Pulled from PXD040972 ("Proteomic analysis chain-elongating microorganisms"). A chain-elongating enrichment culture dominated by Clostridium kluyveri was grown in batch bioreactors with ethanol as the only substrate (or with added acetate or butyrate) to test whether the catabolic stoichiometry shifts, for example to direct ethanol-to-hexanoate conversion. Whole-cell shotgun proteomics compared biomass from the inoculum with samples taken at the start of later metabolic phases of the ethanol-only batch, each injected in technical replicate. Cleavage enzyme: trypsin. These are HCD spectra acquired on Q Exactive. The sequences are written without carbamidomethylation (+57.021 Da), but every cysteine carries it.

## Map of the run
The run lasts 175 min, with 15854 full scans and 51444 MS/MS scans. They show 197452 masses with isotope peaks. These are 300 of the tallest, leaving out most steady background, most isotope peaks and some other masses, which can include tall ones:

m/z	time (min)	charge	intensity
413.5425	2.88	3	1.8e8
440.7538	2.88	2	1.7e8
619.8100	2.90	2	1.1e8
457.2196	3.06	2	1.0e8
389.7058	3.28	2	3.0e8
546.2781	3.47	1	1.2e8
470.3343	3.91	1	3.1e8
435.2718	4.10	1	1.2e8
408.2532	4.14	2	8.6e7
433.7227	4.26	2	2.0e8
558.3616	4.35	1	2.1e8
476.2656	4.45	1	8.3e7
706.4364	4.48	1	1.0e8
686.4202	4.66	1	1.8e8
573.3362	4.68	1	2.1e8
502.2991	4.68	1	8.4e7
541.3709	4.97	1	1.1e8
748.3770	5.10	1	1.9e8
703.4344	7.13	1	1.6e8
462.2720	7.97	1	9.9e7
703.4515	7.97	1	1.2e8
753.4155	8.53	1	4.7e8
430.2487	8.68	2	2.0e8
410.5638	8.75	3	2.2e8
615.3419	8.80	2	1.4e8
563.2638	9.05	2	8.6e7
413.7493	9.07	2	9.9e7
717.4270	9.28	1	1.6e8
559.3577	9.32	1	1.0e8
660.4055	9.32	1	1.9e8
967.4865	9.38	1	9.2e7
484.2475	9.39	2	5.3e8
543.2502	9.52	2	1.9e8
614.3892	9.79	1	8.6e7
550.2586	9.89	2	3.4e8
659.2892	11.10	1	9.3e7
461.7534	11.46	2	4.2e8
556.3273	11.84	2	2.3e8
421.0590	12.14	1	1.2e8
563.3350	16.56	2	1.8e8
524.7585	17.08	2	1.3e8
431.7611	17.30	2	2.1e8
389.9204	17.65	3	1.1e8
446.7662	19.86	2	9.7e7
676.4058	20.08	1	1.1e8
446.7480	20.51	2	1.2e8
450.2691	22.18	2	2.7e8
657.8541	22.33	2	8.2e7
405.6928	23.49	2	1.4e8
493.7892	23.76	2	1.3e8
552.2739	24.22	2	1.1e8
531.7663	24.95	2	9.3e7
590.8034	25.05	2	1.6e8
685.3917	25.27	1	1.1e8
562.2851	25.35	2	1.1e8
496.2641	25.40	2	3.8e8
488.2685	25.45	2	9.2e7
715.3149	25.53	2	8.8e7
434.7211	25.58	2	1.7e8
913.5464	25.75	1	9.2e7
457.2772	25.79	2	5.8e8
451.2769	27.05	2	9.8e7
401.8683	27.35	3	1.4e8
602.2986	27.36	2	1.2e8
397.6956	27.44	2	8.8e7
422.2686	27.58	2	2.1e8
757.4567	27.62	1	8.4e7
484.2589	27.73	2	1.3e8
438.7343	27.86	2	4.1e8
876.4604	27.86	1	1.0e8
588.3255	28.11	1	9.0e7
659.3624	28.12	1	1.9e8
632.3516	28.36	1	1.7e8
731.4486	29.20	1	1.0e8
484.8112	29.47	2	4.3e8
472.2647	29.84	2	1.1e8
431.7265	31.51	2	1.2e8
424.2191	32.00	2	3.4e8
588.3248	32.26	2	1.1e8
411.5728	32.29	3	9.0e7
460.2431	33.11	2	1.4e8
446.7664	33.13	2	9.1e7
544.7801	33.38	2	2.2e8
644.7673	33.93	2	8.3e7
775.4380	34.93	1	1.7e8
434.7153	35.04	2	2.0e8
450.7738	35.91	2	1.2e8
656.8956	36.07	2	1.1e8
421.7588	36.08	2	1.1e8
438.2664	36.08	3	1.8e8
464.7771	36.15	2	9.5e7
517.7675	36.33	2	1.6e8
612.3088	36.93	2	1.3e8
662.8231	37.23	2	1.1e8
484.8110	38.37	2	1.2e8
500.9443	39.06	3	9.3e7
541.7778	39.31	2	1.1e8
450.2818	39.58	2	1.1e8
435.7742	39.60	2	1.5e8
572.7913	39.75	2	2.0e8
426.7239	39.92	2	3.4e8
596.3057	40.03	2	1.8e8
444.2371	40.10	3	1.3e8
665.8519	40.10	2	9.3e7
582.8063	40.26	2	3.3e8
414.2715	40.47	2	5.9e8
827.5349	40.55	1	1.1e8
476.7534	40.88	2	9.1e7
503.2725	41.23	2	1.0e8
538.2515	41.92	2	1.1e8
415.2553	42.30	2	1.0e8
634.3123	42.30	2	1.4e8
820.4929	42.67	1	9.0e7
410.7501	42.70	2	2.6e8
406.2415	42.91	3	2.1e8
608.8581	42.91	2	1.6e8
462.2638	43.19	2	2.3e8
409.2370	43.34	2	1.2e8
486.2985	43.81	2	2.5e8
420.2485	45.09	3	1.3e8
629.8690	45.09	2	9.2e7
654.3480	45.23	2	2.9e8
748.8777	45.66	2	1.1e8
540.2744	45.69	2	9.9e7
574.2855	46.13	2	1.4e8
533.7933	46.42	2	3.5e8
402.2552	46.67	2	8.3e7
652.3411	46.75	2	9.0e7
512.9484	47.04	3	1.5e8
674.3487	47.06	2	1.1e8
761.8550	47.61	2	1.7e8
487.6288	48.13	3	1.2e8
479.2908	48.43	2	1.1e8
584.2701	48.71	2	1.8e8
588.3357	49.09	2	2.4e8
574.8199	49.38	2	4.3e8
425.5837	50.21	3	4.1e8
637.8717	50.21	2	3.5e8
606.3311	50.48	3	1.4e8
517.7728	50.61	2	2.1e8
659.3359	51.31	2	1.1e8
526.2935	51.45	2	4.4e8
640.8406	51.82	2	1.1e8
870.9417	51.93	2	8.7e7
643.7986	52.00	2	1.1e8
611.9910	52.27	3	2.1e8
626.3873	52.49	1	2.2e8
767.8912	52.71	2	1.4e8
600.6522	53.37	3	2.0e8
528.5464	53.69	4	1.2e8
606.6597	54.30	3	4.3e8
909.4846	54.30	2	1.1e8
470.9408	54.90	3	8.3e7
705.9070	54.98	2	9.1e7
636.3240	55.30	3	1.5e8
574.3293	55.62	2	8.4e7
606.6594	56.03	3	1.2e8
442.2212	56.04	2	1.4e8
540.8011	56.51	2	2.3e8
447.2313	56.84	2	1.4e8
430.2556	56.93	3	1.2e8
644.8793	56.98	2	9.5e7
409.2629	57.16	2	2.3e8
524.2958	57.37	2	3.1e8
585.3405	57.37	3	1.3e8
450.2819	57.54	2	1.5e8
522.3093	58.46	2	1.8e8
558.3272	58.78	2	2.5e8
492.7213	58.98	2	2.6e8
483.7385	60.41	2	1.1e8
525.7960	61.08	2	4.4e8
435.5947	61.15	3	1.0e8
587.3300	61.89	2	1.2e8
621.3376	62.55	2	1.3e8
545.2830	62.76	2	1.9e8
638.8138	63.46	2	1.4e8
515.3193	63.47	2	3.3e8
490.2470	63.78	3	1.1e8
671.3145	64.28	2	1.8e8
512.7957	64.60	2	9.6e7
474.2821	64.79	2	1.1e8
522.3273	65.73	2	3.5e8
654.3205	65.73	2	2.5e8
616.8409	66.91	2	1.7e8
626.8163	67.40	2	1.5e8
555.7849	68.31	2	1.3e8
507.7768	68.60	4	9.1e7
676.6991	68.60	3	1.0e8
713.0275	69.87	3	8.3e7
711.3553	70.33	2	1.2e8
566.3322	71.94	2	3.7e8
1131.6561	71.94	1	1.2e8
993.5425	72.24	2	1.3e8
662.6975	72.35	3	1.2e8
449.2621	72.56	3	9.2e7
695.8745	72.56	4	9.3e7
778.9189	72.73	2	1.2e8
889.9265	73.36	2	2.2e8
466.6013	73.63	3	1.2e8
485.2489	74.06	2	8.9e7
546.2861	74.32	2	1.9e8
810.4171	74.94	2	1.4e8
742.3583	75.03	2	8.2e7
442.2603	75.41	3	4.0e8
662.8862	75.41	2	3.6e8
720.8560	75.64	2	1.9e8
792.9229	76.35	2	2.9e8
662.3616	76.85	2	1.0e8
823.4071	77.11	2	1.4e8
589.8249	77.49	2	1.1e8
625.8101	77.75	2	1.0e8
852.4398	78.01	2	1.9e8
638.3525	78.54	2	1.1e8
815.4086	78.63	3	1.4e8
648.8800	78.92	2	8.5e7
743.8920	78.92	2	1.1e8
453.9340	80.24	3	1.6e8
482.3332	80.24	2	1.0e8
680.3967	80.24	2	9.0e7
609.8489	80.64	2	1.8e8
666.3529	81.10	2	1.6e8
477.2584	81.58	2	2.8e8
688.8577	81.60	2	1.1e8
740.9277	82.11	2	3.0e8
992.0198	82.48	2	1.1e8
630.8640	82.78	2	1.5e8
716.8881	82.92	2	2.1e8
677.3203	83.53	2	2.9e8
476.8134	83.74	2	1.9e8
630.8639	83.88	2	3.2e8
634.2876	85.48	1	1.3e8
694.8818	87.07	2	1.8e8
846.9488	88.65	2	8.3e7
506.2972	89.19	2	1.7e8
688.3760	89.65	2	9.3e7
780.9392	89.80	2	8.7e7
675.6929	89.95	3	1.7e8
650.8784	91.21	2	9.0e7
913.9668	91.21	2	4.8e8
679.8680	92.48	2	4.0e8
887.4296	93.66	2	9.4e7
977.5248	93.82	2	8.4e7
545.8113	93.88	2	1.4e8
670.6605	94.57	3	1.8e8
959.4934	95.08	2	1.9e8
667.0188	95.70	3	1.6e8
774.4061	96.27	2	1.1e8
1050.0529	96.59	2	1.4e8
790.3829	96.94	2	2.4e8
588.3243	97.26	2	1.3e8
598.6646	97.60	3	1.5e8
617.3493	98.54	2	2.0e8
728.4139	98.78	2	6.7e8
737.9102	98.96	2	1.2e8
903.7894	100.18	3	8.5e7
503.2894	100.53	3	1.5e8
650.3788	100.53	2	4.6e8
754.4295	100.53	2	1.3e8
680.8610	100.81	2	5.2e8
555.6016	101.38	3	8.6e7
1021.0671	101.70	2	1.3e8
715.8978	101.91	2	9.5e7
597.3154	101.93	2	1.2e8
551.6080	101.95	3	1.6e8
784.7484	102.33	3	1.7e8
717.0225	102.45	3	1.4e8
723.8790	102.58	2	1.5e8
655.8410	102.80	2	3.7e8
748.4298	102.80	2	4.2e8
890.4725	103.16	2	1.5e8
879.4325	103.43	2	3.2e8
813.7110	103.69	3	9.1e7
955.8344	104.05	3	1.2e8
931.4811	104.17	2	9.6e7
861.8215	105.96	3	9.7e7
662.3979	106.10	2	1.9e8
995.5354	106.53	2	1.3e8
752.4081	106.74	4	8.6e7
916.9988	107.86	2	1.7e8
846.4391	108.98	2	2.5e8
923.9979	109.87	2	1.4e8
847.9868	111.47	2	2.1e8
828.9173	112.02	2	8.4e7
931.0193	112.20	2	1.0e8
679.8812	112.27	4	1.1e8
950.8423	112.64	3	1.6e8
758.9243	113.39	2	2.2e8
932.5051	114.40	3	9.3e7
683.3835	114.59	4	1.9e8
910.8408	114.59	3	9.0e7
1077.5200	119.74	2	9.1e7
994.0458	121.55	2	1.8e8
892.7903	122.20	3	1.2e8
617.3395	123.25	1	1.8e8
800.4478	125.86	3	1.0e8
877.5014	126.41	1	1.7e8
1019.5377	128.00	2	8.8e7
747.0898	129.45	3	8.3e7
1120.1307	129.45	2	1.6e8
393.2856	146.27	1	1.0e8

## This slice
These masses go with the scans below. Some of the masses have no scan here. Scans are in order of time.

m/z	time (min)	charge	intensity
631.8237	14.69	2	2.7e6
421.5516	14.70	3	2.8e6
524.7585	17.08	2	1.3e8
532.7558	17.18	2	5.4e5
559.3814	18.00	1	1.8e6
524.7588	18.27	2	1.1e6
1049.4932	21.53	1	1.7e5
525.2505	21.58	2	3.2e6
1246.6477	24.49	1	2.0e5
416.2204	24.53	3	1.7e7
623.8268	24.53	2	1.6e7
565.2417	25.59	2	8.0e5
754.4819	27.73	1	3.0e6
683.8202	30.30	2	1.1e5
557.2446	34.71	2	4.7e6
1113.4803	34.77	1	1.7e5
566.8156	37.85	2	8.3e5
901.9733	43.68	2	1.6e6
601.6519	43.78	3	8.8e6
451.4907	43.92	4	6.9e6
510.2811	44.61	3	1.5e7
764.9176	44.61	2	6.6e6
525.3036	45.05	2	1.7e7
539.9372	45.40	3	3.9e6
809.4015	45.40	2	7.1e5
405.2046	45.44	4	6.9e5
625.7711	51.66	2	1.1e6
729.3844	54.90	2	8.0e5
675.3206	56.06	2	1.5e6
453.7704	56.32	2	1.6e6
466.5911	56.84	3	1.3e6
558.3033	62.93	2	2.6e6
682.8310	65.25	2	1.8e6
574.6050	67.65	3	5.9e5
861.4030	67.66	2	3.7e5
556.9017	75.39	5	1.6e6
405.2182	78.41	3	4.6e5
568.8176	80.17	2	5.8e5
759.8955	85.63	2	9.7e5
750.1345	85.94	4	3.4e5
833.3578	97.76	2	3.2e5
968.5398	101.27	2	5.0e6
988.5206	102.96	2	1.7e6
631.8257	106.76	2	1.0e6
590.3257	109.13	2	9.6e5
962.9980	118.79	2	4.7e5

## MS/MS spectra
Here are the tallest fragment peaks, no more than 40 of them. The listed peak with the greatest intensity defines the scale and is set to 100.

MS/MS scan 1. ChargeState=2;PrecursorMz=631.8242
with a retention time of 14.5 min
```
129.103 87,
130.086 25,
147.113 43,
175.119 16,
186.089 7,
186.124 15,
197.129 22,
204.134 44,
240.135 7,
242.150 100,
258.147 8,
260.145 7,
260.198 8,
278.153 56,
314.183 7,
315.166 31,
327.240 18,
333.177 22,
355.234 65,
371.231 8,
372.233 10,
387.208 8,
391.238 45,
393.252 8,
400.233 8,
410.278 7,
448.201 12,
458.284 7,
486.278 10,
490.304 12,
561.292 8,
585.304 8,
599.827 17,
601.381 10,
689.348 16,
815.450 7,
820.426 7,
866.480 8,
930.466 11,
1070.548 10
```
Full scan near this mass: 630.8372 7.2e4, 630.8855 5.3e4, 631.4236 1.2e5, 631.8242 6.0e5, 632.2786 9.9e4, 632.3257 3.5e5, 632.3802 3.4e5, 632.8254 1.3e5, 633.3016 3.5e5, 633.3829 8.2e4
Annotated peaks: y(1)-H2O at 129.103, y(1)-NH3 at 130.086, y(1) at 147.113, b(2) at 186.124, y(2) at 204.134, internal IGA at 242.150, b(3) at 314.183, y(3)-H2O at 315.166, y(3) at 333.177, internal IGAI at 355.234, y(4) at 448.201, y(5) at 561.292, p-CH4SO++ at 599.827, y(7) at 689.348, b(8) at 815.450, b(9)-CH4SO at 866.480, b(9) at 930.466, y(11)-CH4SO at 1070.548
First choice: KGQM[+15.9949]IGAIDEGK
Confidence: 99%

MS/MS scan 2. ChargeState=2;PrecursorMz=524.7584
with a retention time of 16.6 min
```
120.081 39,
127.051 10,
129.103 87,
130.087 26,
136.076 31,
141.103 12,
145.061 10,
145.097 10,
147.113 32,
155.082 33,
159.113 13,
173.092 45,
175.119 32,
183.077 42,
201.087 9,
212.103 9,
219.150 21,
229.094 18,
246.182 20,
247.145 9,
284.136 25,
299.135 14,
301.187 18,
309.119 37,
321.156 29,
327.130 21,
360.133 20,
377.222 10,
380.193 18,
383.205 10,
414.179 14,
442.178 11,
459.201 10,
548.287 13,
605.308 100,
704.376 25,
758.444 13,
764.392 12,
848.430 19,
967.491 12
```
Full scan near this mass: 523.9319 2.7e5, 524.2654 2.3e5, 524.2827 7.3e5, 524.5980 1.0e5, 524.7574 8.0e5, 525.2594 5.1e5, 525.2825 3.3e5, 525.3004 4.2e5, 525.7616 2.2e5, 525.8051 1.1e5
Annotated peaks: y(1)-H2O at 129.103, y(1)-NH3 at 130.087, y(1) at 147.113, a(2) at 173.092, b(2)-H2O at 183.077, b(2) at 201.087, internal GGN at 229.094, y(2) at 246.182, b(4)-H2O at 327.130, internal GGNM at 360.133, y(3) at 377.222, y(5) at 548.287, y(6) at 605.308, y(7) at 704.376, y(9) at 848.430
First choice: EAGSVGGNMVK
Confidence: 99%

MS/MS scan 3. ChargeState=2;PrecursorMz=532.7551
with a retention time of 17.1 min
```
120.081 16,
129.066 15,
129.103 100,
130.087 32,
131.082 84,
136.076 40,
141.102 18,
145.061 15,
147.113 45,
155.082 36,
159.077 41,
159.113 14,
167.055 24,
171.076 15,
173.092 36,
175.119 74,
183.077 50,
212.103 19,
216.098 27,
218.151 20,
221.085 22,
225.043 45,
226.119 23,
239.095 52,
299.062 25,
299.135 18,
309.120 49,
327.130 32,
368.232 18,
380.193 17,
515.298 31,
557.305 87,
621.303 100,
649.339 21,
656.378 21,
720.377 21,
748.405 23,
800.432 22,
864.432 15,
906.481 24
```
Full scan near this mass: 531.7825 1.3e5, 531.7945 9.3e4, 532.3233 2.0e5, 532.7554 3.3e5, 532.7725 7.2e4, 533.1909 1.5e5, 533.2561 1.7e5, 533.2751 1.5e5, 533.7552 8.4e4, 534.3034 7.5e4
Compared with scan 2, this peptide measures about 15.99 Da heavier. The peaks in common include scan 2's y(1). Moved by the same mass: scan 2's y(6) to 621.303, y(7) to 720.377, y(9) to 864.432.
Annotated peaks: y(1)-H2O at 129.103, y(1)-NH3 at 130.087, y(1) at 147.113, a(2) at 173.092, b(2)-H2O at 183.077, internal AGS at 216.098, b(4)-H2O at 327.130, y(6)-CH4SO at 557.305, y(6) at 621.303, y(7) at 720.377, y(9)-CH4SO at 800.432, y(9) at 864.432
First choice: EAGSVGGNM[+15.9949]VK
Confidence: 90%

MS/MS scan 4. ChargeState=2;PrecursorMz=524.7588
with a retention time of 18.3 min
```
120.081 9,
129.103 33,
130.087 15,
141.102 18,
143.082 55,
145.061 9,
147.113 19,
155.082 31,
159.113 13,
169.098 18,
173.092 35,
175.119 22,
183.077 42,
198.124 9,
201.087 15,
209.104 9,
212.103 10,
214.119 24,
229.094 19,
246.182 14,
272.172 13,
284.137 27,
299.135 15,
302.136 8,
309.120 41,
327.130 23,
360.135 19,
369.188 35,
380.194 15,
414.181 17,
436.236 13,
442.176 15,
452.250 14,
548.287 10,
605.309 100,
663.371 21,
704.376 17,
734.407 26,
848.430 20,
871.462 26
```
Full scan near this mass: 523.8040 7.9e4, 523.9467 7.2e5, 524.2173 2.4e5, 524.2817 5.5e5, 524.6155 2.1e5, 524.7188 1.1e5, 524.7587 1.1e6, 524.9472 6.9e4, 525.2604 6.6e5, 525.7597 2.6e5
Same precursor as scan 2, but 2 min later. Shared peaks include that scan's b(2), y(1), y(2), y(5), y(6), y(7) and y(9).
Annotated peaks: y(1)-H2O at 129.103, y(1)-NH3 at 130.087, y(1) at 147.113, a(2) at 173.092, b(2)-H2O at 183.077, b(2) at 201.087, internal VGG at 214.119, internal GGN at 229.094, y(2) at 246.182, b(4)-H2O at 327.130, internal GGNM at 360.135, y(5) at 548.287, y(6) at 605.309, y(7) at 704.376, y(9) at 848.430
First choice: EAGSVGGNMVK
Confidence: 99%

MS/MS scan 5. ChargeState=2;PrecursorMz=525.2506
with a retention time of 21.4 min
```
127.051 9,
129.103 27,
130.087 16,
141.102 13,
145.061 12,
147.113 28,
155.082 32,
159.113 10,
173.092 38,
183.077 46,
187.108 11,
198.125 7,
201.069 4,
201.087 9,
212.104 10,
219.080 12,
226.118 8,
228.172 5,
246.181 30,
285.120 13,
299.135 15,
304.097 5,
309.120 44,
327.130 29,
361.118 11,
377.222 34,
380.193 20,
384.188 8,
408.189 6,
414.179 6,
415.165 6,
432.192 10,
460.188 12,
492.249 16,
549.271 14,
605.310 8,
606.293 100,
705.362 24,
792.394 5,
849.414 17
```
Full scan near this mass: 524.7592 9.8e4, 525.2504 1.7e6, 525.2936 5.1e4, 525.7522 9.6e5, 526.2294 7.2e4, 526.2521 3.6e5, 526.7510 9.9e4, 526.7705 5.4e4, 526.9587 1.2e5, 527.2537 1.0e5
Relative to scan 4, this peptide measures about 0.98 Da heavier. The peaks in common include scan 4's b(2), y(1) and y(2). Moved by the same mass: that scan's y(5) to 549.271, y(6) to 606.293, y(7) to 705.362, y(9) to 849.414.
Annotated peaks: internal GS-H2O at 127.051, y(1)-H2O at 129.103, y(1)-NH3 at 130.087, internal GS at 145.061, y(1) at 147.113, internal SV-CO at 159.113, a(2) at 173.092, b(2)-H2O at 183.077, internal SV at 187.108, b(2) at 201.087, y(2)-H2O at 228.172, y(2) at 246.181, internal GN[+0.9840]M at 304.097, b(4)-H2O at 327.130, internal GGN[+0.9840]M at 361.118, y(3) at 377.222, y(4) at 492.249, y(5) at 549.271, y(6) at 606.293, y(7) at 705.362, y(8) at 792.394, y(9) at 849.414
First choice: EAGSVGGN[+0.9840]MVK
Confidence: 98%

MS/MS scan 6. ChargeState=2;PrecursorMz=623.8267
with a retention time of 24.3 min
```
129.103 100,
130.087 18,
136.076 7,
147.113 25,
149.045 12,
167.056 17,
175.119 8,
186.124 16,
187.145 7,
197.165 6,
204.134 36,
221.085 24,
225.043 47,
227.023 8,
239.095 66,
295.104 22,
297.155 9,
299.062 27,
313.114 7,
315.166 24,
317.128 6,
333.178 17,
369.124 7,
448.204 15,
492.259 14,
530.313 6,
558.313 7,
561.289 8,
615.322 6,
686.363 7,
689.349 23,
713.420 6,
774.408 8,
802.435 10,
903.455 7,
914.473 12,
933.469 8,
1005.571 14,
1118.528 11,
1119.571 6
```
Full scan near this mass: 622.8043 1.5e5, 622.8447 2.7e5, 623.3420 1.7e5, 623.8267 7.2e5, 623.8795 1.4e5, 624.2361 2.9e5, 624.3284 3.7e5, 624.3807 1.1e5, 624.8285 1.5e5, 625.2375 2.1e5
Relative to scan 1, the neutral mass is about 16.00 Da lighter. Recurring here: that scan's b(2), y(1), y(2), y(3), y(4), y(5) and y(7). Shifted by that mass: scan 1's b(9) to 914.473.
Annotated peaks: y(1)-H2O at 129.103, y(1)-NH3 at 130.087, y(1) at 147.113, b(2) at 186.124, y(2) at 204.134, b(3)-NH3 at 297.155, y(3)-H2O at 315.166, internal GQM at 317.128, y(3) at 333.178, y(4) at 448.204, a(5) at 530.313, b(5) at 558.313, y(5) at 561.289, b(6) at 615.322, b(7) at 686.363, y(7) at 689.349, y(8) at 802.435, b(9) at 914.473, y(9) at 933.469
First choice: KGQMIGAIDEGK
Confidence: 99%

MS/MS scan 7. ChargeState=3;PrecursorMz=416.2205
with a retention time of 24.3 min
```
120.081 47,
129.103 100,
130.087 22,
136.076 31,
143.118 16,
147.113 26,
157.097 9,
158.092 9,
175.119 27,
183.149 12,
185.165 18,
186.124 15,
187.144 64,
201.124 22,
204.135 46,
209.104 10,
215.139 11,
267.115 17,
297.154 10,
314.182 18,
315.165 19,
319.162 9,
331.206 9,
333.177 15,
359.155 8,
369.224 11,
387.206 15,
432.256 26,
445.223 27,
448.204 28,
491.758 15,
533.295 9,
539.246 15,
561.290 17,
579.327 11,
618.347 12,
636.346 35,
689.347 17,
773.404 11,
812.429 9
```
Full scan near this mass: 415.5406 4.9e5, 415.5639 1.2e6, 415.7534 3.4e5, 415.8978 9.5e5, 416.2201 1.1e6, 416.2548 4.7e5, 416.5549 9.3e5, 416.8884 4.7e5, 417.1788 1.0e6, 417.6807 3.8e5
The same neutral mass as scan 6, at another charge and at about the same time. Recurring here: scan 6's b(2), y(1), y(2), y(3), y(4), y(5) and y(7).
Annotated peaks: y(1)-H2O at 129.103, y(1)-NH3 at 130.087, y(1) at 147.113, b(2) at 186.124, y(2) at 204.135, b(3)-NH3 at 297.154, b(3) at 314.182, y(3)-H2O at 315.165, y(3) at 333.177, b(4) at 445.223, y(4) at 448.204, y(5) at 561.290, y(7) at 689.347
First choice: KGQMIGAIDEGK
Confidence: 99%

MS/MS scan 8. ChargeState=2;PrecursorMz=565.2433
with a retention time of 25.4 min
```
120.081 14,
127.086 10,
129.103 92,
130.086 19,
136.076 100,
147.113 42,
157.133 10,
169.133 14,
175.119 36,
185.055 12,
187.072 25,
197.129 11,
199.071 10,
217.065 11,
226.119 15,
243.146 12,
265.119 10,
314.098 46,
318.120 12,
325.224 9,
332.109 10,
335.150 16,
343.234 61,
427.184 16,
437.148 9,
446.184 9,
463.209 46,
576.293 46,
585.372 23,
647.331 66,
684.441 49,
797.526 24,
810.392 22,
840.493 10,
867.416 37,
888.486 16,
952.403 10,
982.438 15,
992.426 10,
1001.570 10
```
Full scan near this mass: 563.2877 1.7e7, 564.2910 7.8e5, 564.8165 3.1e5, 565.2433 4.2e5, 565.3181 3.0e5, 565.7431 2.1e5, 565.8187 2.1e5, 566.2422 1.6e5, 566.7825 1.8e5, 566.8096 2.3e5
Annotated peaks: imm(Y) at 136.076, y(1) at 175.119, b(2)-CH4SO at 199.071, y(2)-NH3 at 318.120, y(2) at 335.150, y(3)-NH3 at 446.184, y(3) at 463.209, y(4) at 576.293, y(5) at 647.331, y(6) at 810.392, y(7) at 867.416, y(8) at 982.438
First choice: M[+15.9949]N[+0.9840]GYAIQCR
Confidence: 99%

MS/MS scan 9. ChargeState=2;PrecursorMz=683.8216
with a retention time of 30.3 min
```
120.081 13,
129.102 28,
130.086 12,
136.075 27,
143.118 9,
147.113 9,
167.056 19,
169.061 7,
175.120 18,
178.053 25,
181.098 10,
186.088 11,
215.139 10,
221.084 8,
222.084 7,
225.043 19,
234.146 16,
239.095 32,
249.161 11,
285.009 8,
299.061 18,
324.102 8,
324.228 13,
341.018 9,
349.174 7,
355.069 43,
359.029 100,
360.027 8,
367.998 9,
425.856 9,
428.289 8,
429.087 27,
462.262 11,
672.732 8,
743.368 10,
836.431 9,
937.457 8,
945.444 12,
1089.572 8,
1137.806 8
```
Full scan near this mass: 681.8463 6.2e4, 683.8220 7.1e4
Annotated peaks: y(1)-H2O at 129.102, y(1)-NH3 at 130.086, y(1) at 147.113, b(2)-NH3 at 169.061, b(2) at 186.088, y(2) at 234.146, y(3) at 349.174, y(4) at 462.262, y(8) at 937.457
First choice: ANENLQSM[+15.9949]IDSK picked at isotope +1
Confidence: 90%

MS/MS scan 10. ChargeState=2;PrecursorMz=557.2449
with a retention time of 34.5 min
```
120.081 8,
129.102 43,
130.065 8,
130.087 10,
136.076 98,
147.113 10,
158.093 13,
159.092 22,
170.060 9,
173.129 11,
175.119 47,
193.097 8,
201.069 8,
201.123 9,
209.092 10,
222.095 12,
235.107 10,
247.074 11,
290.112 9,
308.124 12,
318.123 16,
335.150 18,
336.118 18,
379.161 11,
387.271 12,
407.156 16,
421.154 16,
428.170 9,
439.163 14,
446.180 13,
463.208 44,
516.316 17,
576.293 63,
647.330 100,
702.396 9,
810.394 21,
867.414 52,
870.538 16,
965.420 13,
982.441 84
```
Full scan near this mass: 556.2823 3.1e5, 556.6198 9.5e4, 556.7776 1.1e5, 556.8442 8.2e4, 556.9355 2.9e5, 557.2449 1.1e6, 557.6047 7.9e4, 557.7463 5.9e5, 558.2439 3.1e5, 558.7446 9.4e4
Against scan 8, the neutral mass is about 16.00 Da lighter. The peaks in common include that scan's y(1), y(2), y(3), y(4), y(5), y(6), y(7) and y(8).
Annotated peaks: imm(Y) at 136.076, y(1)-NH3 at 158.093, y(1) at 175.119, internal YA at 235.107, b(2) at 247.074, y(2)-NH3 at 318.123, y(2) at 335.150, internal N[+0.9840]GY at 336.118, internal N[+0.9840]GYA at 407.156, y(3)-NH3 at 446.180, y(3) at 463.208, y(4) at 576.293, y(5) at 647.330, y(6) at 810.394, y(7) at 867.414, y(8)-NH3 at 965.420, y(8) at 982.441
First choice: MN[+0.9840]GYAIQCR
Confidence: 99%

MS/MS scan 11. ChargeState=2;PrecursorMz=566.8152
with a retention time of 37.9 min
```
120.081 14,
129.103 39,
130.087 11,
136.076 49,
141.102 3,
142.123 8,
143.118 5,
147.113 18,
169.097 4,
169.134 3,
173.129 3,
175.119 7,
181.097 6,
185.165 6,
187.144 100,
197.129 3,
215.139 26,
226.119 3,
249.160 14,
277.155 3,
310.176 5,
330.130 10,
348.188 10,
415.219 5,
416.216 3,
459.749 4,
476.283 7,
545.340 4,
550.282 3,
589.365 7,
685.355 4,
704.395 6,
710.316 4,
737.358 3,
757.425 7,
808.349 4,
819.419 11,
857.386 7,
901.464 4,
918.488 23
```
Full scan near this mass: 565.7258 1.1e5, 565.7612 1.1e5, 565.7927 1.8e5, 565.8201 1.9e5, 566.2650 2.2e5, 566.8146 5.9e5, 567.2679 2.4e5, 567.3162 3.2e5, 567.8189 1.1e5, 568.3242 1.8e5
Annotated peaks: y(1)-H2O at 129.103, y(1)-NH3 at 130.087, y(1) at 147.113, a(2) at 187.144, b(2)-H2O at 197.129, b(2) at 215.139, internal VDD at 330.130, y(3) at 348.188, y(8)++ at 459.749, y(4) at 476.283, y(5) at 589.365, y(6) at 704.395, y(7) at 819.419, y(8)-NH3 at 901.464, y(8) at 918.488
First choice: TIVDDIKNSK
Confidence: 99%

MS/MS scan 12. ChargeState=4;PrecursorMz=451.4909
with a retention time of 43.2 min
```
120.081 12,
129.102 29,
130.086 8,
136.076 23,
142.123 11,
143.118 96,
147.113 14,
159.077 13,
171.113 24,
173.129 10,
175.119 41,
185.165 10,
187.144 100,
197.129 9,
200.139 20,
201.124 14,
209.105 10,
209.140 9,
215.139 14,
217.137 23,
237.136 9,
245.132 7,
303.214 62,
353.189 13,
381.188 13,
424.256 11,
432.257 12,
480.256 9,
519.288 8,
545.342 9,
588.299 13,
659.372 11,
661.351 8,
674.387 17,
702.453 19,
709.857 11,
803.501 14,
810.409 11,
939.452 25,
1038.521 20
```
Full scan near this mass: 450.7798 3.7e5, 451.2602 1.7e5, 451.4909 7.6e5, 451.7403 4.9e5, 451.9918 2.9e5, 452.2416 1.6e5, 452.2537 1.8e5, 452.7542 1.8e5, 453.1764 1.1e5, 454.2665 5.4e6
Annotated peaks: imm(Y) at 136.076, a(2) at 143.118, b(2) at 171.113, y(1) at 175.119, internal IT-CO at 187.144, internal IT-H2O at 197.129, internal AH at 209.105, internal HV-CO at 209.140, internal IT at 215.139, internal HV at 237.136, y(2) at 303.214, internal ATAH at 381.188, y(4) at 519.288, y(9)++ at 588.299, y(12)++ at 709.857, y(6) at 810.409, y(7) at 939.452, y(8) at 1038.521
First choice: GITIATAHVEYQTDKR
Confidence: 99%

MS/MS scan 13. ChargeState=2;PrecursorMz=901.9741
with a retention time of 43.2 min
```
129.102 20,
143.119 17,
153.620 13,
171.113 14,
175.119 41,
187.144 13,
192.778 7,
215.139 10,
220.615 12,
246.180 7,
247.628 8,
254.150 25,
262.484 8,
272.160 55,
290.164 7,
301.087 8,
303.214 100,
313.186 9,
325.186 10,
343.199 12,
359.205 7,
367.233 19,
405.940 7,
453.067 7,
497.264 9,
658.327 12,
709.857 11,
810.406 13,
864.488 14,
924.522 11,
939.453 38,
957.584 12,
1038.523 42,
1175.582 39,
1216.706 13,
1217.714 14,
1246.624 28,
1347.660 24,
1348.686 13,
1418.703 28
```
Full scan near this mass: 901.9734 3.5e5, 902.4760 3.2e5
The same neutral mass as scan 12, in a different charge state and at about the same time. The peaks in common include scan 12's b(2), y(1), y(2), y(6), y(7), y(8) and y(12)++.
Annotated peaks: a(2) at 143.119, b(2) at 171.113, y(1) at 175.119, internal IT-CO at 187.144, internal IT at 215.139, b(3)-H2O at 254.150, b(3) at 272.160, y(2) at 303.214, b(4)-H2O at 367.233, b(10)++ at 497.264, y(12)++ at 709.857, y(6) at 810.406, b(9) at 864.488, y(7) at 939.453, y(8) at 1038.523, y(9) at 1175.582, y(10) at 1246.624, y(11) at 1347.660, y(12) at 1418.703
First choice: GITIATAHVEYQTDKR
Confidence: 99%

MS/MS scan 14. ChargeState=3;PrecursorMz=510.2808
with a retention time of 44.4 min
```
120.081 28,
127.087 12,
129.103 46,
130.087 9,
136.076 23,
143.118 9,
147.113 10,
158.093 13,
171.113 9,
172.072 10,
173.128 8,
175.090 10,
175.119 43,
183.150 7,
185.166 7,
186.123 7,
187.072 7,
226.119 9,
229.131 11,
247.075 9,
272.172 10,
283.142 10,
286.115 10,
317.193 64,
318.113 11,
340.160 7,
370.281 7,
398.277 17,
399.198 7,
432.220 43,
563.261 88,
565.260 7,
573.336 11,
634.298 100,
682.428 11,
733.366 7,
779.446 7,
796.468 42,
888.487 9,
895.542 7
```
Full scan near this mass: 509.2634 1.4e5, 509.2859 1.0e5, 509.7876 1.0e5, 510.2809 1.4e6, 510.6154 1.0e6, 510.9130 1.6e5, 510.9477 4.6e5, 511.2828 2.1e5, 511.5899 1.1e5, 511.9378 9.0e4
Annotated peaks: internal VA-CO at 143.118, y(1)-NH3 at 158.093, internal VA at 171.113, internal GN at 172.072, y(1) at 175.119, internal DA at 187.072, y(2)-NH3 at 229.131, internal MD at 247.075, internal GGGN at 286.115, y(3) at 317.193, internal AMD at 318.113, a(4) at 370.281, b(4) at 398.277, y(4) at 432.220, y(5) at 563.261, y(6) at 634.298, b(8) at 682.428, y(7) at 733.366, b(9)-NH3 at 779.446, b(9) at 796.468, b(10) at 895.542
First choice: KVAVIGGGNVAMDAAR
Confidence: 99%

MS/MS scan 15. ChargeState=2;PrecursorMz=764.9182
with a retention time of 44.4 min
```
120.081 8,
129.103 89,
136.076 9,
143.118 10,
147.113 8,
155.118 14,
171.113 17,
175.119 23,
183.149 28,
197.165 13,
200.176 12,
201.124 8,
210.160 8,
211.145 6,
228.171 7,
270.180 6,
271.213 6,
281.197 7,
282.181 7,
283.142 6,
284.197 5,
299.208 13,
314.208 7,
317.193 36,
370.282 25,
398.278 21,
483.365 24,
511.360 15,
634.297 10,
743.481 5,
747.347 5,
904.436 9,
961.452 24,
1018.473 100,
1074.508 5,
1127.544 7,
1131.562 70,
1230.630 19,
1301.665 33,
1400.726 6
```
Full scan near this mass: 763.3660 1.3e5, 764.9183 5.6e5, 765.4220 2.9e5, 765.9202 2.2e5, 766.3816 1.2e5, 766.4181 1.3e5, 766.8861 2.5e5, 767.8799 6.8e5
Same neutral mass as scan 14, at another charge and at about the same time. Recurring here: scan 14's b(4), y(1), y(3) and y(6).
Annotated peaks: internal VA-CO at 143.118, internal VA at 171.113, y(1) at 175.119, a(2) at 200.176, b(2)-H2O at 210.160, b(2)-NH3 at 211.145, b(2) at 228.171, internal VAV at 270.180, a(3) at 271.213, b(3)-H2O at 281.197, b(3)-NH3 at 282.181, internal AVI at 284.197, b(3) at 299.208, y(3) at 317.193, a(4) at 370.282, b(4) at 398.278, a(5) at 483.365, b(5) at 511.360, y(6) at 634.297, y(9) at 904.436, y(10) at 961.452, y(11) at 1018.473, y(12) at 1131.562, y(13) at 1230.630, y(14) at 1301.665, y(15) at 1400.726
First choice: KVAVIGGGNVAMDAAR
Confidence: 99%

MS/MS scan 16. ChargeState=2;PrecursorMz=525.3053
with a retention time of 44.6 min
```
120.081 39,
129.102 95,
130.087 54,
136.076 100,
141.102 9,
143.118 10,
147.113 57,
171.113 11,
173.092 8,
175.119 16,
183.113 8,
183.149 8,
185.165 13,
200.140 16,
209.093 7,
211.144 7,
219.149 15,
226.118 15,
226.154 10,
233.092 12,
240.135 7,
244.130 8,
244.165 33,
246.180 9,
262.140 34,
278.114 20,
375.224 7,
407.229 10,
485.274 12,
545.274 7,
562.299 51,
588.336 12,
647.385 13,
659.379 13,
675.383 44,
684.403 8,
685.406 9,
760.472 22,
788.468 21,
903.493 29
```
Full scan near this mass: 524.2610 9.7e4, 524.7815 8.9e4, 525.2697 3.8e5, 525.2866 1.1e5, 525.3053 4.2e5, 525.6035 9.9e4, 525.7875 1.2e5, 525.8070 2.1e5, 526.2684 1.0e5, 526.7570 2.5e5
Annotated peaks: none made
First choice: none found

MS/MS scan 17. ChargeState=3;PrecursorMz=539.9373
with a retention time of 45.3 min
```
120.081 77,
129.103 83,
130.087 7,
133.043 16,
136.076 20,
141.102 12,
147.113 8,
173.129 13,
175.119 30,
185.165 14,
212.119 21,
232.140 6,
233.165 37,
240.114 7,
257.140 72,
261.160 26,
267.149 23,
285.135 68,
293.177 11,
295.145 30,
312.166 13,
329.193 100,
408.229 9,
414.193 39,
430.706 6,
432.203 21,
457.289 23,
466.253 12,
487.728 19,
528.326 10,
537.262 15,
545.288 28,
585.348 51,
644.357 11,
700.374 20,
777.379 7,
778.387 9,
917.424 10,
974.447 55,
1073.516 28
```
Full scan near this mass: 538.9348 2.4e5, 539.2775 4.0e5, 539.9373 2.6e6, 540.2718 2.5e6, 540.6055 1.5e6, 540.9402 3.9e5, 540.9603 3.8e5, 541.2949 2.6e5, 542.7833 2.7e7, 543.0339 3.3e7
Annotated peaks: imm(F) at 120.081, imm(C(cam)) at 133.043, y(1) at 175.119, y(2) at 232.140, internal FL-CO at 233.165, a(2) at 257.140, internal FL at 261.160, internal FF-CO at 267.149, b(2) at 285.135, y(6)++ at 293.177, internal FF at 295.145, y(3)-NH3 at 312.166, y(3) at 329.193, internal FFL at 408.229, b(3)-H2O at 414.193, y(8)++ at 430.706, b(3) at 432.203, y(4) at 457.289, y(10)++ at 487.728, y(5) at 528.326, y(11)++ at 537.262, b(4) at 545.288, y(6) at 585.348, b(5) at 644.357, y(7) at 700.374, y(9) at 917.424, y(10) at 974.447, y(11) at 1073.516
First choice: HFFLVGGCDGAKPGR
Confidence: 99%

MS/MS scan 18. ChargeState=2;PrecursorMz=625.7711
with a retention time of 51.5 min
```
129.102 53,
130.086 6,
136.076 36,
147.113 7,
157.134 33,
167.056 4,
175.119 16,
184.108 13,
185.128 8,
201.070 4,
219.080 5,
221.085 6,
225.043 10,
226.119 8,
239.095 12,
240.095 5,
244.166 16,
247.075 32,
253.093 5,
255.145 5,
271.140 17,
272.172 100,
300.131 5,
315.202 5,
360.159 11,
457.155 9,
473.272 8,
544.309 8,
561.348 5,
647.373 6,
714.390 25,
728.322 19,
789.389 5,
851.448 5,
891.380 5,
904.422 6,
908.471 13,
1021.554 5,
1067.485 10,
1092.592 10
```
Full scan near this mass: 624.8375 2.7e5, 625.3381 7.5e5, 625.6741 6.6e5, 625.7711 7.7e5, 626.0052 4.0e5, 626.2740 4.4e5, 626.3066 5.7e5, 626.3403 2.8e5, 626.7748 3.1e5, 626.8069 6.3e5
Annotated peaks: imm(Y) at 136.076, y(1) at 175.119, a(2) at 219.080, b(2) at 247.075, y(2)-NH3 at 255.145, y(2) at 272.172, b(3) at 360.159, internal PEDD at 457.155, y(6) at 728.322, y(7) at 891.380
First choice: MDIYPEDDPR
Confidence: 99%

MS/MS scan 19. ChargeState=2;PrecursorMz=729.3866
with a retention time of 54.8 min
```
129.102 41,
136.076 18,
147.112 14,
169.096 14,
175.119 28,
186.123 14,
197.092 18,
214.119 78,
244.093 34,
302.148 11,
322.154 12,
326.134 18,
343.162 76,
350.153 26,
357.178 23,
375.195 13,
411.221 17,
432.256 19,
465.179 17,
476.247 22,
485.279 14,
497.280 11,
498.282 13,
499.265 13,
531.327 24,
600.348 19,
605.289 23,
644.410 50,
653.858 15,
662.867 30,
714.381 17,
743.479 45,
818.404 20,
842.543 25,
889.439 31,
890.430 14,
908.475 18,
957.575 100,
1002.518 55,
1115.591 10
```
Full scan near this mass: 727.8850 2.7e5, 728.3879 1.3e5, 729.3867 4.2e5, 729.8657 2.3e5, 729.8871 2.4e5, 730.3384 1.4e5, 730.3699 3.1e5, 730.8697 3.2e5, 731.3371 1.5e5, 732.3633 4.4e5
Annotated peaks: y(1)-H2O at 129.102, y(1) at 147.112, a(2) at 186.123, b(2)-NH3 at 197.092, b(2) at 214.119, b(3)-NH3 at 326.134, b(3) at 343.162, internal NEI at 357.178, y(4) at 375.195, y(5) at 476.247, y(6) at 605.289, y(8) at 818.404, y(9) at 889.439, y(10) at 1002.518, y(11) at 1115.591
First choice: VNEILANVETGGNK
Confidence: 99%

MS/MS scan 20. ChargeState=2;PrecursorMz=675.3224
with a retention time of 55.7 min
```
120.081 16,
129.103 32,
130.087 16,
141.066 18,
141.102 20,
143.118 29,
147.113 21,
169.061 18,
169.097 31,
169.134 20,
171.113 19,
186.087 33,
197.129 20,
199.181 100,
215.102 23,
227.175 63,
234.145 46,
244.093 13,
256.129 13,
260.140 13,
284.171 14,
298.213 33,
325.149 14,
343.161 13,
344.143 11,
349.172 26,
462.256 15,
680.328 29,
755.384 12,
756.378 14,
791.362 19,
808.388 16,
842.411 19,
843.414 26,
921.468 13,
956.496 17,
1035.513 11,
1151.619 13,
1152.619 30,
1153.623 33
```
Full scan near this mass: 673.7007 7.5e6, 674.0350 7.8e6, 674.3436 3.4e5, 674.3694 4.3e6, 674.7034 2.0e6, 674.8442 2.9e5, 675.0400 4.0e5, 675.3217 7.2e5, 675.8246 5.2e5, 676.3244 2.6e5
Annotated peaks: y(1)-H2O at 129.103, y(1)-NH3 at 130.087, y(1) at 147.113, b(2)-NH3 at 169.061, b(2) at 186.087, y(2) at 234.145, y(3) at 349.172, y(4) at 462.256, y(6) at 680.328, y(7)-NH3 at 791.362, y(7) at 808.388, y(8) at 921.468, y(9) at 1035.513
First choice: ANENLQSMIDSK
Confidence: 99%

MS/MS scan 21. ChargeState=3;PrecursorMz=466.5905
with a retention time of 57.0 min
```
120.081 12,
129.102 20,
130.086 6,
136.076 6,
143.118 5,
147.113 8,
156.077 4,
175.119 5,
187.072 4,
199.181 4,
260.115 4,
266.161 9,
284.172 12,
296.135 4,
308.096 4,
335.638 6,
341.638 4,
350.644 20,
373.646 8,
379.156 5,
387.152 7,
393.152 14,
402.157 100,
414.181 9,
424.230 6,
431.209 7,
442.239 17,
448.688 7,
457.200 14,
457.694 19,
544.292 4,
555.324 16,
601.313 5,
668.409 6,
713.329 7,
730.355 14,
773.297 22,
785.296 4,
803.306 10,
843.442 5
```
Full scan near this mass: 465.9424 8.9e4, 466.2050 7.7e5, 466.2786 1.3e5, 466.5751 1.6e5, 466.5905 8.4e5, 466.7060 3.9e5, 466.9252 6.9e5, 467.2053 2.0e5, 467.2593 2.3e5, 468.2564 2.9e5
Annotated peaks: y(1)-H2O at 129.102, y(1)-NH3 at 130.086, y(1) at 147.113, y(2)-H2O at 266.161, y(2) at 284.172, internal GTH at 296.135, b(4)-NH3 at 414.181, y(4)-H2O at 424.230, b(4) at 431.209, y(4) at 442.239, b(5) at 544.292, y(5) at 555.324, b(6) at 601.313, y(6) at 668.409, b(7)-NH3 at 713.329, b(7) at 730.355, b(8) at 843.442
First choice: KGMNLGELLGTHK
Confidence: 99%

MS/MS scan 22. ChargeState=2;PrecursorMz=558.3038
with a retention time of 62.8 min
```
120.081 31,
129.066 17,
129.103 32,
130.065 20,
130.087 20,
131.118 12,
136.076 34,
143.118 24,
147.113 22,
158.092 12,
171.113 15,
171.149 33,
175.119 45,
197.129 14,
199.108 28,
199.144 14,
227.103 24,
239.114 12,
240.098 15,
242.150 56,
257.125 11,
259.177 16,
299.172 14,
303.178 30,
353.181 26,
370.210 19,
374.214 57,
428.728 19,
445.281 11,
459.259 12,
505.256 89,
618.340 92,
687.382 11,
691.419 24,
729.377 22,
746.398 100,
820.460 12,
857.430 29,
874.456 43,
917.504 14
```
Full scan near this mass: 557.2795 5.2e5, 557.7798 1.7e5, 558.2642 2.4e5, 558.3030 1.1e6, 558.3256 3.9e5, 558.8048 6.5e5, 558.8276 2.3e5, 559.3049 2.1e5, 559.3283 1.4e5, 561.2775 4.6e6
Annotated peaks: b(2) at 129.066, internal GL-CO at 143.118, y(1)-NH3 at 158.092, internal GL at 171.113, y(1) at 175.119, b(3) at 242.150, internal QQ at 257.125, internal GLQ at 299.172, y(3) at 303.178, b(4)-NH3 at 353.181, b(4) at 370.210, y(4) at 374.214, y(5) at 505.256, y(6) at 618.340, y(7)-NH3 at 729.377, y(7) at 746.398, y(8)-NH3 at 857.430, y(8) at 874.456
First choice: AGLQQLMAGAR
Confidence: 99%

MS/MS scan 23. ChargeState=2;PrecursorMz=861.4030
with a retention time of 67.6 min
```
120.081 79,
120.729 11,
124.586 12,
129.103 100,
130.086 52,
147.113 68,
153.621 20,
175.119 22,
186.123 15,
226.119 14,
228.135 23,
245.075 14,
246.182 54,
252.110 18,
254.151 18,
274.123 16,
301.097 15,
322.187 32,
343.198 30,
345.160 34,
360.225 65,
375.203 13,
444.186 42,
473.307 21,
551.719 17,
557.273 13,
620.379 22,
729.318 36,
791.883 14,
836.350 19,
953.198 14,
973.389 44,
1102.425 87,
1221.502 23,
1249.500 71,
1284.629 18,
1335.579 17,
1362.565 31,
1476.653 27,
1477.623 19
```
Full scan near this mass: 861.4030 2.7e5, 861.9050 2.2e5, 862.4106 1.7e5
Annotated peaks: imm(F) at 120.081, y(1)-H2O at 129.103, y(1)-NH3 at 130.086, y(1) at 147.113, internal IN at 228.135, y(2) at 246.182, y(3)-NH3 at 343.198, y(3) at 360.225, internal FIN at 375.203, b(4) at 444.186, y(4) at 473.307, b(10)++ at 551.719, b(5) at 557.273, y(5) at 620.379, b(7) at 729.318, b(9) at 973.389, b(10) at 1102.425, a(11) at 1221.502, b(11) at 1249.500
First choice: GRDDLGDEDEFINVK
Confidence: 99%

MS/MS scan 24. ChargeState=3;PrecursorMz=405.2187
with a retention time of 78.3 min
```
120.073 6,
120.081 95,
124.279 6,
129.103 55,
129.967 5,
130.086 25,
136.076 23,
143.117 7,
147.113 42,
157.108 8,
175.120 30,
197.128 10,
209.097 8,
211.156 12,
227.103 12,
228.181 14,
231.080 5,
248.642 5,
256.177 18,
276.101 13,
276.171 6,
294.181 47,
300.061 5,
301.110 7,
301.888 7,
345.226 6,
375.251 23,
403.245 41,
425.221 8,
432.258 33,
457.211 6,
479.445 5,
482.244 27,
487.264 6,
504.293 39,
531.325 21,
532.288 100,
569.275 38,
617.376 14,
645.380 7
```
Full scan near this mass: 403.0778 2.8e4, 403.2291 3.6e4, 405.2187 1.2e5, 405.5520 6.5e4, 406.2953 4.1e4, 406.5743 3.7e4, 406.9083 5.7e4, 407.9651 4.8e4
Annotated peaks: imm(F) at 120.081, y(1)-H2O at 129.103, y(1)-NH3 at 130.086, y(1) at 147.113, a(2) at 228.181, b(2) at 256.177, internal SGM at 276.101, y(2)-H2O at 276.171, y(2) at 294.181, a(3) at 375.251, b(3) at 403.245, y(3) at 425.221, y(4) at 482.244, a(4) at 504.293, b(4) at 532.288, y(5) at 569.275
First choice: RVFELSGMFK
Confidence: 99%

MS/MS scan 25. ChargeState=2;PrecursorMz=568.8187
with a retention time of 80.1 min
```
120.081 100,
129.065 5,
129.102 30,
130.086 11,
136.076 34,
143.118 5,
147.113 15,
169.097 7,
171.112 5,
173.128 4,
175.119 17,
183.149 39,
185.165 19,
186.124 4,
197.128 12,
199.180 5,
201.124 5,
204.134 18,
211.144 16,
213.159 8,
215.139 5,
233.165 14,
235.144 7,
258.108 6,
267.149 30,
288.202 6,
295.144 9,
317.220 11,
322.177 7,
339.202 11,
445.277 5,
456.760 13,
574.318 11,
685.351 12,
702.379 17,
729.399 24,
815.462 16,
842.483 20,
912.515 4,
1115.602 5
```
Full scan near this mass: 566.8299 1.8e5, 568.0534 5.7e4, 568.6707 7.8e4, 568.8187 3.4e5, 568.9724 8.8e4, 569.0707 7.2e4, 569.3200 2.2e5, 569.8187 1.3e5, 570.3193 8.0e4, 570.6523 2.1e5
Annotated peaks: y(1)-H2O at 129.102, y(1)-NH3 at 130.086, y(1) at 147.113, y(2)-H2O at 186.124, a(2) at 197.128, y(2) at 204.134, y(3) at 317.220, b(3) at 322.177, internal PLQ at 339.202, y(4) at 445.277, y(8)++ at 456.760, y(5) at 574.318, y(6)-NH3 at 685.351, y(6) at 702.379, y(7) at 815.462, y(8) at 912.515
First choice: [-17.0265]-QIPLQEQLGK
Confidence: 99%

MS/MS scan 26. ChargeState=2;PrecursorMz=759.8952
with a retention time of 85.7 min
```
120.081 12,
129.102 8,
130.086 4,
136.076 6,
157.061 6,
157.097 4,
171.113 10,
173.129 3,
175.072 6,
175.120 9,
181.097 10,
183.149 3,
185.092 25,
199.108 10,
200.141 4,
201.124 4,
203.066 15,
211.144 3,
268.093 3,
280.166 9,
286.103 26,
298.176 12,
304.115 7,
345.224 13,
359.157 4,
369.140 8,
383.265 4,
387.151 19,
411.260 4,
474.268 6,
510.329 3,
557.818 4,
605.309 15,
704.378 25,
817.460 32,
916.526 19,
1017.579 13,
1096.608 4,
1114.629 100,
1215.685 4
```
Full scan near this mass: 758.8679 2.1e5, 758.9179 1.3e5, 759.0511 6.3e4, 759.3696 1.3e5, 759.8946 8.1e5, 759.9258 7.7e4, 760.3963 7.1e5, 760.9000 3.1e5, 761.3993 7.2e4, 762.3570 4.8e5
Annotated peaks: internal GI at 171.113, internal TV-CO at 173.129, a(2) at 175.072, y(1) at 175.120, internal TP-H2O at 181.097, internal TP at 199.108, internal TV at 201.124, b(2) at 203.066, internal PTV-H2O at 280.166, b(3)-H2O at 286.103, internal PTV at 298.176, b(3) at 304.115, y(3) at 345.224, b(4)-H2O at 387.151, internal PTVI at 411.260, y(4) at 474.268, internal PTVIV at 510.329, y(10)++ at 557.818, y(5) at 605.309, y(6) at 704.378, y(7) at 817.460, y(8) at 916.526, y(9) at 1017.579, y(10) at 1114.629, y(11) at 1215.685
First choice: SDTTPTVIVMEGIR
Confidence: 99%

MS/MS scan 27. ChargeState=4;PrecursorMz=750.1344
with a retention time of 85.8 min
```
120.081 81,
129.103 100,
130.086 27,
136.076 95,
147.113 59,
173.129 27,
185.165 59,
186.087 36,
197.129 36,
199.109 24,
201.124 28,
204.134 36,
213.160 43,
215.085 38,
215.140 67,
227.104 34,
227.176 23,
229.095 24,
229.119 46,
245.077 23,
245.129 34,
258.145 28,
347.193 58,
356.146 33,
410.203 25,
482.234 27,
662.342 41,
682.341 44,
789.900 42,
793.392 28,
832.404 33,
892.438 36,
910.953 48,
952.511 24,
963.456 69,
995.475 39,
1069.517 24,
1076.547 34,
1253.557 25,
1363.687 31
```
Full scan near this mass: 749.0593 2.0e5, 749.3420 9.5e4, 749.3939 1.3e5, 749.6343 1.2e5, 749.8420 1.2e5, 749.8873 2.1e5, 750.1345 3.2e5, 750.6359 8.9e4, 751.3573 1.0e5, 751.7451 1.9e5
Annotated peaks: y(1)-H2O at 129.103, y(1)-NH3 at 130.086, imm(Y) at 136.076, y(1) at 147.113, internal GGA at 186.087, b(2) at 229.095, y(2)-H2O at 258.145, y(3) at 347.193, b(8)++ at 482.234, y(15)++ at 789.900, b(15)-NH3++ at 793.392, y(17)++ at 910.953, b(8) at 963.456, b(9) at 1076.547
First choice: NNLKTDYNLVELGGANRYETNVAVAEK picked at isotope +2
Confidence: 90%

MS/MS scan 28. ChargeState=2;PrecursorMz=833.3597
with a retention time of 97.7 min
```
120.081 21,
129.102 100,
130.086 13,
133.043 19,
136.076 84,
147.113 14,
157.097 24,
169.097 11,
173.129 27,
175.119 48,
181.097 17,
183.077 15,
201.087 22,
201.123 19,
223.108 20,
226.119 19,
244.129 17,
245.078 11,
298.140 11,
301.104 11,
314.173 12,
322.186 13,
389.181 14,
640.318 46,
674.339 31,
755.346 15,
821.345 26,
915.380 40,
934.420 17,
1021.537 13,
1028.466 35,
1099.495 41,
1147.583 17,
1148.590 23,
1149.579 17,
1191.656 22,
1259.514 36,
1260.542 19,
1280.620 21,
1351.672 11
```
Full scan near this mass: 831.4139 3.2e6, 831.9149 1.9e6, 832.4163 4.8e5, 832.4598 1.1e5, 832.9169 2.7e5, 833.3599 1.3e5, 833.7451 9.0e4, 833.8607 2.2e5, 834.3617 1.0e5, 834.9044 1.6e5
Annotated peaks: imm(F) at 120.081, a(2) at 129.102, imm(C(cam)) at 133.043, imm(Y) at 136.076, b(2) at 157.097, y(1) at 175.119, b(3)-H2O at 226.119, b(3) at 244.129, y(2) at 322.186, b(4)-H2O at 389.181, y(5) at 640.318, y(6) at 755.346, y(7) at 915.380, y(8) at 1028.466, y(9) at 1099.495, y(10) at 1259.514
First choice: GVSYCALCDGNFFR
Confidence: 99%

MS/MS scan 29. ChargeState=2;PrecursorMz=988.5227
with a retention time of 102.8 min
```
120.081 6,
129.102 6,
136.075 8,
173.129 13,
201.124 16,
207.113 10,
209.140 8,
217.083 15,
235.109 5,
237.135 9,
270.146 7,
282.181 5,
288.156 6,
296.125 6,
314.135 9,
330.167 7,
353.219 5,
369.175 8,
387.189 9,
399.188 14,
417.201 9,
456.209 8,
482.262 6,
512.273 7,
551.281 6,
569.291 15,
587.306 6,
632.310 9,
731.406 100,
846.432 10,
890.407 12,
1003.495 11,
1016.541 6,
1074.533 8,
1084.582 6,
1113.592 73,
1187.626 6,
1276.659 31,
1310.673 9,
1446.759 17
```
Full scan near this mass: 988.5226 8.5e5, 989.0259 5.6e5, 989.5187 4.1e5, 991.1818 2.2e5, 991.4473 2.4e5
Annotated peaks: imm(Y) at 136.075, a(2) at 173.129, b(2) at 201.124, internal SE at 217.083, b(3)-H2O at 270.146, internal PLA at 282.181, b(3) at 288.156, internal ISE at 330.167, internal SEIG at 387.189, b(4)-H2O at 399.188, b(4) at 417.201, b(5)-H2O at 512.273, b(6)-H2O at 569.291, b(6) at 587.306, y(7) at 731.406, y(8) at 846.432, y(10) at 1016.541, y(11) at 1113.592, y(12) at 1276.659, y(14) at 1446.759
First choice: SISEIGIYPAVDPLASTSR
Confidence: 99%

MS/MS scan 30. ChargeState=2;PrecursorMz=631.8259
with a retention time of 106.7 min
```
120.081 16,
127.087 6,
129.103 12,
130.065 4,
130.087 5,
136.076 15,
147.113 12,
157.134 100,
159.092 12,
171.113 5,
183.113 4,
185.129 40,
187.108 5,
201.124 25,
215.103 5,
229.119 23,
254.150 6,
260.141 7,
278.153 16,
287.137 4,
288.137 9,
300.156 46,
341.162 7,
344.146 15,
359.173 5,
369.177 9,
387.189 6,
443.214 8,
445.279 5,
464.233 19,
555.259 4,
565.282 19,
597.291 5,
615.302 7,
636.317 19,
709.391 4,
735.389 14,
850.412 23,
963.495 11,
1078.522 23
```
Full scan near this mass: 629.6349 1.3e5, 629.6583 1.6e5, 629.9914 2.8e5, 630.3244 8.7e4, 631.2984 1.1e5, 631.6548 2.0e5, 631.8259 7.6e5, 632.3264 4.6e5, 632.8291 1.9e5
Annotated peaks: y(1)-H2O at 129.103, y(1)-NH3 at 130.087, y(1) at 147.113, a(2) at 157.134, imm(W) at 159.092, internal VA at 171.113, b(2) at 185.129, internal DV-CO at 187.108, internal LD-CO at 201.124, internal DV at 215.103, internal LD at 229.119, y(2)-H2O at 260.141, y(2) at 278.153, internal TW at 288.137, b(3) at 300.156, internal ATW-H2O at 341.162, internal DLD at 344.146, internal ATW at 359.173, internal DVAT at 387.189, internal DLDV at 443.214, y(3) at 464.233, y(4) at 565.282, y(5) at 636.317, y(6) at 735.389, y(7) at 850.412, y(8) at 963.495, y(9) at 1078.522
First choice: ALDLDVATWMK
Confidence: 99%

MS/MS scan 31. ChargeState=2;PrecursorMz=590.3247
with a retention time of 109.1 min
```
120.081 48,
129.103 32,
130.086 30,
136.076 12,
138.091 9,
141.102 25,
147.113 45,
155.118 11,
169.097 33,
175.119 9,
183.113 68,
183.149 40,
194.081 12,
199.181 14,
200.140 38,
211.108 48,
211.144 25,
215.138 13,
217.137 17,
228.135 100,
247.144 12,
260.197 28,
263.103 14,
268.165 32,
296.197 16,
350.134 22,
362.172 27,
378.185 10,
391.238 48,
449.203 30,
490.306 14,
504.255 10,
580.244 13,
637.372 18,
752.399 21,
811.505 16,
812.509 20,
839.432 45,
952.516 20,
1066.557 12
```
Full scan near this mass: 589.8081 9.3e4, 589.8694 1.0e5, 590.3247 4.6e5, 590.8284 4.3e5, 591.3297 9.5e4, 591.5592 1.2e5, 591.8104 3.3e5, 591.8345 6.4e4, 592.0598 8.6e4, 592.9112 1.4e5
Annotated peaks: imm(F) at 120.081, y(1)-H2O at 129.103, y(1)-NH3 at 130.086, y(1) at 147.113, a(2) at 200.140, b(2)-NH3 at 211.108, b(2) at 228.135, internal FV at 247.144, y(2) at 260.197, internal DF at 263.103, internal SDF at 350.134, internal DFV at 362.172, internal FVM at 378.185, y(3) at 391.238, internal SDFV at 449.203, y(4) at 490.306, y(5) at 637.372, y(6) at 752.399, y(7) at 839.432, y(8) at 952.516, y(9) at 1066.557
First choice: LNLSDFVMIK
Confidence: 99%

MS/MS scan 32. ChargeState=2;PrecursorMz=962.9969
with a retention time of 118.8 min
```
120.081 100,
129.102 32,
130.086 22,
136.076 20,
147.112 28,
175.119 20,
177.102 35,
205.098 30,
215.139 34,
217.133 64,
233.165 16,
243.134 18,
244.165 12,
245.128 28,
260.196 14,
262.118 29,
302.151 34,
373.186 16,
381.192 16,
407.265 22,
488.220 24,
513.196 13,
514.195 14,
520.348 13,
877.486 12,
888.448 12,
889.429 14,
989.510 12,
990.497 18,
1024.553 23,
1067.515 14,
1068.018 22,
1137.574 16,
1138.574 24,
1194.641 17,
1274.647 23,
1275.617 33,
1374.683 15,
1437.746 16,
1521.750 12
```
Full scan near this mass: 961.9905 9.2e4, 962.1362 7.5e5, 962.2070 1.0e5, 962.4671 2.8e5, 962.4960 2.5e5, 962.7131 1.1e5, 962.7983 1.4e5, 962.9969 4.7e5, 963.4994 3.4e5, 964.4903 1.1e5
Annotated peaks: imm(F) at 120.081, y(1)-H2O at 129.102, y(1)-NH3 at 130.086, y(1) at 147.112, a(2) at 215.139, b(2) at 243.134, y(2) at 260.196, internal PFG at 302.151, internal PFGA at 373.186, y(3) at 407.265, y(4) at 520.348, y(7) at 877.486, y(8) at 1024.553, y(10) at 1194.641, b(12) at 1275.617, y(13) at 1437.746
First choice: EIPFGADGLFNNEIFIK picked at isotope +1
Confidence: 99%

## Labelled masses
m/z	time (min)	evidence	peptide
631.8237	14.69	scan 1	KGQM[+15.9949]IGAIDEGK
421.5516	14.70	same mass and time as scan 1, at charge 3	KGQM[+15.9949]IGAIDEGK
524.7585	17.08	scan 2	EAGSVGGNMVK
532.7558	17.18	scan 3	EAGSVGGNM[+15.9949]VK
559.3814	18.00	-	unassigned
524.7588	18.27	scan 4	EAGSVGGNMVK
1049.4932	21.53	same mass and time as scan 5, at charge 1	EAGSVGGN[+0.9840]MVK
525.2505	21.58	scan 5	EAGSVGGN[+0.9840]MVK
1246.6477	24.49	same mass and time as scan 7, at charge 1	KGQMIGAIDEGK
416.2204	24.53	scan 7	KGQMIGAIDEGK
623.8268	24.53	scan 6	KGQMIGAIDEGK
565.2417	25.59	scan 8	M[+15.9949]N[+0.9840]GYAIQCR
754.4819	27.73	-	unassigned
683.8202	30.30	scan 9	ANENLQSM[+15.9949]IDSK picked at isotope +1
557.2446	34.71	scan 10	MN[+0.9840]GYAIQCR
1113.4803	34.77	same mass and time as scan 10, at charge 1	MN[+0.9840]GYAIQCR
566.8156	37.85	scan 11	TIVDDIKNSK
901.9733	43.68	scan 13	GITIATAHVEYQTDKR
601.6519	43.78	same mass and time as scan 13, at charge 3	GITIATAHVEYQTDKR
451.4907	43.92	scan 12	GITIATAHVEYQTDKR
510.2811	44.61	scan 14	KVAVIGGGNVAMDAAR
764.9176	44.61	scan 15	KVAVIGGGNVAMDAAR
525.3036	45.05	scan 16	unassigned
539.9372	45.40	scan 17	HFFLVGGCDGAKPGR
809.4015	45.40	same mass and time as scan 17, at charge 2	HFFLVGGCDGAKPGR
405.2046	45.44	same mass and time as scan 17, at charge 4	HFFLVGGCDGAKPGR
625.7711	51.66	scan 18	MDIYPEDDPR
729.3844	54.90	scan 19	VNEILANVETGGNK
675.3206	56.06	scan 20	ANENLQSMIDSK
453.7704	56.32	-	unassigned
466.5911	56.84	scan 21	KGMNLGELLGTHK
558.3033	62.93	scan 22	AGLQQLMAGAR
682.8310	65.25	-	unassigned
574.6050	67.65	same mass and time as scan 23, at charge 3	GRDDLGDEDEFINVK
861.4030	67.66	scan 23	GRDDLGDEDEFINVK
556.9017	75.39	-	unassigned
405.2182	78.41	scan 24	RVFELSGMFK
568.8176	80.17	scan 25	[-17.0265]-QIPLQEQLGK
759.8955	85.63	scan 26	SDTTPTVIVMEGIR
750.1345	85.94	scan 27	NNLKTDYNLVELGGANRYETNVAVAEK picked at isotope +2
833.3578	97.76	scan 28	GVSYCALCDGNFFR
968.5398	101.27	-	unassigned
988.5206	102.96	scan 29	SISEIGIYPAVDPLASTSR
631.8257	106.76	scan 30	ALDLDVATWMK
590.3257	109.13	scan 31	LNLSDFVMIK
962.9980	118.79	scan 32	EIPFGADGLFNNEIFIK picked at isotope +1